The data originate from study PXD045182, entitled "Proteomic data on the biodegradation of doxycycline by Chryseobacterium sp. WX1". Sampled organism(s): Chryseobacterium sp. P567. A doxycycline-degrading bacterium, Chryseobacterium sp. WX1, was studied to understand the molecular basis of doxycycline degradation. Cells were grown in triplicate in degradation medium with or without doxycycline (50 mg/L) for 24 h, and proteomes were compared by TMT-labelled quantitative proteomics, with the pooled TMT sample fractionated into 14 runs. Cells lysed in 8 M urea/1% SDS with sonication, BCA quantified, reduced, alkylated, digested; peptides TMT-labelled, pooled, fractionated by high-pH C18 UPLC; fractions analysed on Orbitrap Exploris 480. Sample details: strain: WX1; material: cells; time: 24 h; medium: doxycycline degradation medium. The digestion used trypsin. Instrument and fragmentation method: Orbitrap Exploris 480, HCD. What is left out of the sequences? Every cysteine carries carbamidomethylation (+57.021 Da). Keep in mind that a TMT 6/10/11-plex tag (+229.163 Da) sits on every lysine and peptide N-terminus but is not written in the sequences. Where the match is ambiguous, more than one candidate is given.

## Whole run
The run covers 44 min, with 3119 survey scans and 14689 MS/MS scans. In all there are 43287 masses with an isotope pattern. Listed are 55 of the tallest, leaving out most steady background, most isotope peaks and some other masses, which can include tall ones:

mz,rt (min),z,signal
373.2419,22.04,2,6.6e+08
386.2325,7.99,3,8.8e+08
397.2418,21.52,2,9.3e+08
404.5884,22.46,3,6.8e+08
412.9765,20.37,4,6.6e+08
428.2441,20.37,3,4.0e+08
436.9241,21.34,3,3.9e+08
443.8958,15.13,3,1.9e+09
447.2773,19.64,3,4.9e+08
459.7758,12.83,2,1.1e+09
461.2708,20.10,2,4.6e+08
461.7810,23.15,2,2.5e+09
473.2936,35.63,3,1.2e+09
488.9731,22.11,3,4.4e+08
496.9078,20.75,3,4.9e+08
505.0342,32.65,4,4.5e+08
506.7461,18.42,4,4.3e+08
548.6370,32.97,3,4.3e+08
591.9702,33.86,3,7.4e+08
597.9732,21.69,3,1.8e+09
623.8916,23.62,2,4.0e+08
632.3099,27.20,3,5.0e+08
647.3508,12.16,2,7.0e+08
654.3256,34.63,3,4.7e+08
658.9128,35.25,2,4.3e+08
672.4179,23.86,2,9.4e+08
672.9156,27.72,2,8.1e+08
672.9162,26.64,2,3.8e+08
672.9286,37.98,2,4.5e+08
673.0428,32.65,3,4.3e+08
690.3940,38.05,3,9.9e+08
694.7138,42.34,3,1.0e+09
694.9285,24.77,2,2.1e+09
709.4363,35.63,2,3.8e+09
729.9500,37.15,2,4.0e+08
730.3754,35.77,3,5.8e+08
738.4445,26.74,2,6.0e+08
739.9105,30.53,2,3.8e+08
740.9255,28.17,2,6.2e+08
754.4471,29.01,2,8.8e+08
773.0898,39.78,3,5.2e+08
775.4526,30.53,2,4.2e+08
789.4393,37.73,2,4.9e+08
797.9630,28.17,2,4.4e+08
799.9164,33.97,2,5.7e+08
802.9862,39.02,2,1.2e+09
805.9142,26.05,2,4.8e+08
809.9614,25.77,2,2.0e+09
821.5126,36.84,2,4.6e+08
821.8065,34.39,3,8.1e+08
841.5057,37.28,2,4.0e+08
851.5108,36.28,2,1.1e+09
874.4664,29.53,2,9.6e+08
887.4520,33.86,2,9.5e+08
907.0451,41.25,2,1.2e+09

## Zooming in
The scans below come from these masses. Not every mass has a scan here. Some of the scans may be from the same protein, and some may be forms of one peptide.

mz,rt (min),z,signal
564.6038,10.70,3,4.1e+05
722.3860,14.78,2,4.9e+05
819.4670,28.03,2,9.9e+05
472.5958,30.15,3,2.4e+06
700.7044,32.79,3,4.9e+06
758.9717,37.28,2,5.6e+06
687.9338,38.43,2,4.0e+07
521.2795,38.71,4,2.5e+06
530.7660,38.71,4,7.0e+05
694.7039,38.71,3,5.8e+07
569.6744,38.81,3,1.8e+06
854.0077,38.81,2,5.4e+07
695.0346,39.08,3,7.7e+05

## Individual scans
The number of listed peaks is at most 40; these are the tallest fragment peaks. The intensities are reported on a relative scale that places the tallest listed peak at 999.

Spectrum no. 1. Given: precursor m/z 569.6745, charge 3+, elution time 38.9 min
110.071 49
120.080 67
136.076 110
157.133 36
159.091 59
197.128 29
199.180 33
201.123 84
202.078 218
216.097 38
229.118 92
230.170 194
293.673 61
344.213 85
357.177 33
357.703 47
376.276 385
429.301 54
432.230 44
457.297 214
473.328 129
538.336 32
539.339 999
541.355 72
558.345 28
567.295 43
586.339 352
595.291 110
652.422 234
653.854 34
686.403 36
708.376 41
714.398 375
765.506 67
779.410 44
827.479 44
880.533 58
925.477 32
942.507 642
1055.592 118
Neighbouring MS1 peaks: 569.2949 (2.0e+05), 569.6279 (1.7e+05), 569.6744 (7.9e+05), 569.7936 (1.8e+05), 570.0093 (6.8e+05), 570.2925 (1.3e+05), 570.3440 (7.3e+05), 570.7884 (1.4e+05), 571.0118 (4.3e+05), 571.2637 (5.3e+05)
ID: NIEQLDLIYK
Confidence: 99%
Next best: none
Peak identities:
376.276 → y1
539.339 → y2
652.422 → y3
765.506 → y4
880.533 → y5
344.213 → b1
457.297 → b2
586.339 → b3
714.398 → b4
827.479 → b5
942.507 → b6
1055.592 → b7
925.477 → b6-NH3
429.301 → a2
558.345 → a3
686.403 → a4
201.123 → internal-LD-CO
229.118 → internal-LD
357.177 → internal-QLD
136.076 → imm Y
230.170 → tag ion

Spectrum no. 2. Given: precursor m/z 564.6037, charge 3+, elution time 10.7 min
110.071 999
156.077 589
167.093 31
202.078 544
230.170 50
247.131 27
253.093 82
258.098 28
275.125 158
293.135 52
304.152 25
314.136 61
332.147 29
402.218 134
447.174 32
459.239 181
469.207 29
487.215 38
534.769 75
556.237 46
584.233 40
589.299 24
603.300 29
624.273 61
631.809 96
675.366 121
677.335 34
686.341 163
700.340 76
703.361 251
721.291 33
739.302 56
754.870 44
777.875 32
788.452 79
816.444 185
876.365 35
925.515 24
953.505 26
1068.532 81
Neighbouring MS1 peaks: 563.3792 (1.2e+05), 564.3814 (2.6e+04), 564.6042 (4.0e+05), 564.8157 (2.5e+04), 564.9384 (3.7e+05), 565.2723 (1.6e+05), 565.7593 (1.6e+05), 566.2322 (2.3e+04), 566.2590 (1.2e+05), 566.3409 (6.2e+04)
ID: GN(deam)GPFIHDHGHHH
Confidence: 50%
Next best: GN(deam)GPFLHDHGHHH (50%)
Peak identities under the best match:
156.077 → y1
293.135 → y2
487.215 → y4
624.273 → y5
739.302 → y6
876.365 → y7
402.218 → b2
459.239 → b3
703.361 → b5
816.444 → b6
953.505 → b7
1068.532 → b8
534.769 → b8^2
603.300 → b9^2
631.809 → b10^2
700.340 → b11^2
275.125 → y2-H2O
469.207 → y4-H2O
721.291 → y6-H2O
686.341 → b5-NH3
675.366 → a5
788.452 → a6
925.515 → a7
253.093 → internal-HD
332.147 → internal-HGH
447.174 → internal-HDHG
110.071 → imm H
230.170 → tag ion

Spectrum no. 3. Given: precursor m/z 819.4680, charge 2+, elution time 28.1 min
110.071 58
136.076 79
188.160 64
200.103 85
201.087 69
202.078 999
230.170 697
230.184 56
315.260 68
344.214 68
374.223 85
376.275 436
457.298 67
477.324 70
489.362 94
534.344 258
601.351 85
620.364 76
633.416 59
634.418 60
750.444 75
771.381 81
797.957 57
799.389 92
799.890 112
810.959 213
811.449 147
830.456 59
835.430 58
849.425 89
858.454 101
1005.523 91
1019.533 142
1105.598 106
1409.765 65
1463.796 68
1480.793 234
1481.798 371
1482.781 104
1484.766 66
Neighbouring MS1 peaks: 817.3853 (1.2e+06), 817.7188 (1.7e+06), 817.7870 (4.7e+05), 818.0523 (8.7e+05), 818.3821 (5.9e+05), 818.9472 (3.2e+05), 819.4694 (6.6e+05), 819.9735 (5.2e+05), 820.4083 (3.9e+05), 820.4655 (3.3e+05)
ID: GSLNEQFVGTK
Confidence: 99%
Next best: none
Peak identities:
376.275 → y1
477.324 → y2
534.344 → y3
633.416 → y4
374.223 → b2
601.351 → b4
858.454 → b6
1005.523 → b7
830.456 → a6
810.959 → precursor-NH3^2
230.170 → tag ion

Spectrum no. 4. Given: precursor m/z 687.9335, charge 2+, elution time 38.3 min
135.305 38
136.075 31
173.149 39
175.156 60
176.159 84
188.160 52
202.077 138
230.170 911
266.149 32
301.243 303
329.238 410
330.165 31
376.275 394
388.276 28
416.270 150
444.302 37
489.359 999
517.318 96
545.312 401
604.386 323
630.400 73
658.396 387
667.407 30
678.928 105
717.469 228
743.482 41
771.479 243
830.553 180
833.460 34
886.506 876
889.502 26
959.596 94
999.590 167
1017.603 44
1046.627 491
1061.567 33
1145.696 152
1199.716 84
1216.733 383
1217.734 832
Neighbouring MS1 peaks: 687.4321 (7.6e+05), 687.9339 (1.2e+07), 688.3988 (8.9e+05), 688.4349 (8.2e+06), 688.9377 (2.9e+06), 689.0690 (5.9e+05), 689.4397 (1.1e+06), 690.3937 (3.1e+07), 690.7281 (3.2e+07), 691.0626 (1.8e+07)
ID: VSELIDLK
Confidence: 99%
Next best: none
Peak identities:
376.275 → y1
489.359 → y2
604.386 → y3
717.469 → y4
830.553 → y5
959.596 → y6
1046.627 → y7
329.238 → b1
416.270 → b2
545.312 → b3
658.396 → b4
771.479 → b5
886.506 → b6
999.590 → b7
301.243 → a1
388.276 → a2
517.318 → a3
630.400 → a4
743.482 → a5
678.928 → precursor-H2O^2
330.165 → internal-SEL
230.170 → tag ion

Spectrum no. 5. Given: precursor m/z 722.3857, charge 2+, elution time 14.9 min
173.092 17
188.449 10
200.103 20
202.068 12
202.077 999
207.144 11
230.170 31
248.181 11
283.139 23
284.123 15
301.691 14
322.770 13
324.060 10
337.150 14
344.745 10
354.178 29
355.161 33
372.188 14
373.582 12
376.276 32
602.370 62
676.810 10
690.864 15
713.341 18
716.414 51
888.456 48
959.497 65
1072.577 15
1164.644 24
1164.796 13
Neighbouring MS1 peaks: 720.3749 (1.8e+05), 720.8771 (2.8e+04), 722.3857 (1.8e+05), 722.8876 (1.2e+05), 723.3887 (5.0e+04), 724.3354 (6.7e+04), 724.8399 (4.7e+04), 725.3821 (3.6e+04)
ID: no reliable match

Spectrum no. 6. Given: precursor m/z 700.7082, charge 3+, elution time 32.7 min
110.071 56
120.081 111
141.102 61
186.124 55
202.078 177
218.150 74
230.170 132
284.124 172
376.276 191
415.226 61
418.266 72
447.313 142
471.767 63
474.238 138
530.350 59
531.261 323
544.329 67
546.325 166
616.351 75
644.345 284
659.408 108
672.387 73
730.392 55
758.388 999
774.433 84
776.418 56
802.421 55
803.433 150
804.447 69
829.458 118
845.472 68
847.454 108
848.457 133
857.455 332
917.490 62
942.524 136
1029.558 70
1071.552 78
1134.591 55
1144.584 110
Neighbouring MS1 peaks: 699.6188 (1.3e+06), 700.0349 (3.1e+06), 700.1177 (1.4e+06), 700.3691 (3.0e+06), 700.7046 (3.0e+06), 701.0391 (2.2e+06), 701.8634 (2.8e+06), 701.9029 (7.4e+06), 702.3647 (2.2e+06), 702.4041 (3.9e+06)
ID: QSVMTAVGEVSDAM(ox)AK selected as M+2
Confidence: 60%
Next best: none
Peak identities:
376.276 → y1
447.313 → y2
544.329 → b3
776.418 → b5
847.454 → b6
530.350 → y3-CH4SO
230.170 → tag ion
848.457 → b6+i

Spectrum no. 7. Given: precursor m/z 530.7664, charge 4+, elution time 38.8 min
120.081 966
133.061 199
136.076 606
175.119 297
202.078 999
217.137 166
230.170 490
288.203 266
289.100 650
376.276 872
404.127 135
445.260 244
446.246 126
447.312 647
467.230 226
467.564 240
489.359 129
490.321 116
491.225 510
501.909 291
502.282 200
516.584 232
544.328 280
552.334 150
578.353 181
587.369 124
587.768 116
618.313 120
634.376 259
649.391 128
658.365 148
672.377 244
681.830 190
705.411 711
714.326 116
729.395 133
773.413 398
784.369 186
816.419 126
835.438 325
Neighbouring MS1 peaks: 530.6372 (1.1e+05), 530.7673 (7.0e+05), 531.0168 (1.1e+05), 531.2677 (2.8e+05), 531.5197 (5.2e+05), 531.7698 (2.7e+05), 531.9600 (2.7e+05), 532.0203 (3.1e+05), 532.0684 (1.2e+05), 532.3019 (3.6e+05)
ID: QSVMTAVGEVSDAMAK + a calcium ion in place of two protons (+37.947 Da) (site open)
Confidence: 40%
Next best: none
Peak identities:
376.276 → y1
447.312 → y2
578.353 → y3
649.391 → y4
587.768 → y9^2
445.260 → b2
544.328 → b3
230.170 → tag ion

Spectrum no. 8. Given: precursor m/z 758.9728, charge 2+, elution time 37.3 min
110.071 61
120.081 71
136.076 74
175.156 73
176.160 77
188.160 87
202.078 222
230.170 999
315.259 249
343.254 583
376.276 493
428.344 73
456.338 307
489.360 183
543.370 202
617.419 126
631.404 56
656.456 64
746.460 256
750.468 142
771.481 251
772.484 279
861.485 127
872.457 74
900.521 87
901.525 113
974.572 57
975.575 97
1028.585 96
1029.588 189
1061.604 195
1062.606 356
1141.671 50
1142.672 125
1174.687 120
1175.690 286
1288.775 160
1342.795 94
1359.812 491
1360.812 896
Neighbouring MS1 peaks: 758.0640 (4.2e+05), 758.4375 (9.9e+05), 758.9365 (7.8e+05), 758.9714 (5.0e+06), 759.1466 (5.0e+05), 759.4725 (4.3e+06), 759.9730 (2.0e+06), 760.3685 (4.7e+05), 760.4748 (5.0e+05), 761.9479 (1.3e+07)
ID: LISLDEQLK
Confidence: 99%
Next best: none
Peak identities:
376.276 → y1
489.360 → y2
617.419 → y3
746.460 → y4
861.485 → y5
974.572 → y6
1061.604 → y7
1174.687 → y8
343.254 → b1
456.338 → b2
543.370 → b3
656.456 → b4
771.481 → b5
900.521 → b6
1028.585 → b7
1141.671 → b8
315.259 → a1
428.344 → a2
230.170 → tag ion

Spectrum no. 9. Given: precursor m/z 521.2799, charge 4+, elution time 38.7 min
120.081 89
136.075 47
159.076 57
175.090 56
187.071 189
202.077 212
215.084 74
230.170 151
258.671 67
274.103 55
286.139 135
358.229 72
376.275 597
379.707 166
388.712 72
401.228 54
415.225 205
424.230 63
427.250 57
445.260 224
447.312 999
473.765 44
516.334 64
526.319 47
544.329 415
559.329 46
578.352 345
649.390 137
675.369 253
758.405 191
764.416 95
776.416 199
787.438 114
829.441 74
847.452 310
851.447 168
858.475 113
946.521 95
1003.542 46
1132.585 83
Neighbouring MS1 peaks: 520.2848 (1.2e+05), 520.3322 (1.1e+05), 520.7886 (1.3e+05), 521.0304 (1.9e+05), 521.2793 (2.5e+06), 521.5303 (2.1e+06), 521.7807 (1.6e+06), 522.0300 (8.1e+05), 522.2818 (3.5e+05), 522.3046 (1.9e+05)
ID: QSVMTAVGEVSDAMAK
Confidence: 99%
Next best: none
Peak identities:
376.275 → y1
447.312 → y2
578.352 → y3
649.390 → y4
764.416 → y5
851.447 → y6
358.229 → b1
445.260 → b2
544.329 → b3
675.369 → b4
776.416 → b5
847.452 → b6
946.521 → b7
1003.542 → b8
1132.585 → b9
427.250 → b2-H2O
526.319 → b3-H2O
758.405 → b5-H2O
829.441 → b6-H2O
516.334 → a3
159.076 → internal-GE-CO
187.071 → internal-GE
274.103 → internal-SDA
286.139 → internal-VGE
230.170 → tag ion

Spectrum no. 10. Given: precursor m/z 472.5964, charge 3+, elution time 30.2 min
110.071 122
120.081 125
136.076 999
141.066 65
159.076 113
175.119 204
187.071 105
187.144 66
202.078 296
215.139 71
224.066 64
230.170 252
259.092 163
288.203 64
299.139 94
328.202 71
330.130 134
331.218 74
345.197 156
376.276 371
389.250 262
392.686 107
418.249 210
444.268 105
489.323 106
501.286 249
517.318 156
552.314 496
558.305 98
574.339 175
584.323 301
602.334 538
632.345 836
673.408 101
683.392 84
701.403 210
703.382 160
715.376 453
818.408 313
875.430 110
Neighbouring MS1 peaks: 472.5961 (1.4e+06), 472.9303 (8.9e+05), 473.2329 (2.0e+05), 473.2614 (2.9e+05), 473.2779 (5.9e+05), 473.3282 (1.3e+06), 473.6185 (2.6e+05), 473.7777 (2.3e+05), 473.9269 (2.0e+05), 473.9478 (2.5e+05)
ID: DVGTVYYTIR
Confidence: 99%
Next best: none
Peak identities:
175.119 → y1
288.203 → y2
389.250 → y3
552.314 → y4
715.376 → y5
345.197 → b1
444.268 → b2
501.286 → b3
602.334 → b4
701.403 → b5
584.323 → b4-H2O
683.392 → b5-H2O
574.339 → a4
673.408 → a5
141.066 → internal-GT-H2O
159.076 → internal-GT
187.144 → internal-TI-CO
215.139 → internal-TI
136.076 → imm Y
230.170 → tag ion

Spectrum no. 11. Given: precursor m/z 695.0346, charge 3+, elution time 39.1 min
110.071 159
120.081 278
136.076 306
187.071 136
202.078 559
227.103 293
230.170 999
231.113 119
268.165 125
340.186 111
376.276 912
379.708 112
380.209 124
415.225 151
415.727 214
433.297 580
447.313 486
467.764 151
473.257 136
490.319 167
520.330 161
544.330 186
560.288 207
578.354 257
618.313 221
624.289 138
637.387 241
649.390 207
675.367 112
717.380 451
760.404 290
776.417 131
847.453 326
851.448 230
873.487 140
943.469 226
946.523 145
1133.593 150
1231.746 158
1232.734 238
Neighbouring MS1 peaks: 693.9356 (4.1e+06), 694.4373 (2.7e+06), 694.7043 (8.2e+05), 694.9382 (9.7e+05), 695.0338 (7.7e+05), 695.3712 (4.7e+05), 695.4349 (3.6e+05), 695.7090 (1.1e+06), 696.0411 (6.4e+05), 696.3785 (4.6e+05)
ID: QSVMTAVGEVSDAMAK selected as M+1
Confidence: 90%
Next best: none
Peak identities:
376.276 → y1
447.313 → y2
578.354 → y3
649.390 → y4
851.448 → y6
544.330 → b3
675.367 → b4
776.417 → b5
847.453 → b6
946.523 → b7
230.170 → tag ion

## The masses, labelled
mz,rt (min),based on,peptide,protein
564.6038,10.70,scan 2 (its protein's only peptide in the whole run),GN(deam)GPFIHDHGHHH (I or L uncertain),Uncharacterized protein (A0A0N0ZVT9) (rests on one peptide)
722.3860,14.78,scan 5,unknown,-
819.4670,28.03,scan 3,GSLNEQFVGTK,TolC family protein (A0A411DRT3)
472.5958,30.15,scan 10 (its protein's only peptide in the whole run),DVGTVYYTIR,CinA-like protein (A0A411DQQ3) (rests on one peptide)
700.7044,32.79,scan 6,QSVMTAVGEVSDAM(ox)AK selected as M+2 (uncertain),"TolC family protein (A0A411DRT3), if the peptide is right"
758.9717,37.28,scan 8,LISLDEQLK,TolC family protein (A0A411DRT3)
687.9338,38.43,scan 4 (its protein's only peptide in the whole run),VSELIDLK,xerD (rests on one peptide)
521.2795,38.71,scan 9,QSVMTAVGEVSDAMAK,TolC family protein (A0A411DRT3)
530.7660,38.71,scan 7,"QSVMTAVGEVSDAMAK and a calcium ion in place of two protons (+37.947 Da), position not fixed by the fragments (only a guess)","TolC family protein (A0A411DRT3), if the peptide is right"
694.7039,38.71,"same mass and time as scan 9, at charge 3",QSVMTAVGEVSDAMAK,TolC family protein (A0A411DRT3)
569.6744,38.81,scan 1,NIEQLDLIYK,a variant or close relative of TolC family protein (A0A411DRT3)
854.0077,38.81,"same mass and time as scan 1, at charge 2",NIEQLDLIYK,a variant or close relative of TolC family protein (A0A411DRT3)
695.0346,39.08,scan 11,QSVMTAVGEVSDAMAK selected as M+1,TolC family protein (A0A411DRT3)

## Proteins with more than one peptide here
- Scans 1, 3, 8, 9 and 11: 4 peptides of TolC family protein (EU348_18555, A0A411DRT3, Chryseobacterium indologenes) or of its close relatives. Scans 6 and 7 may belong here too.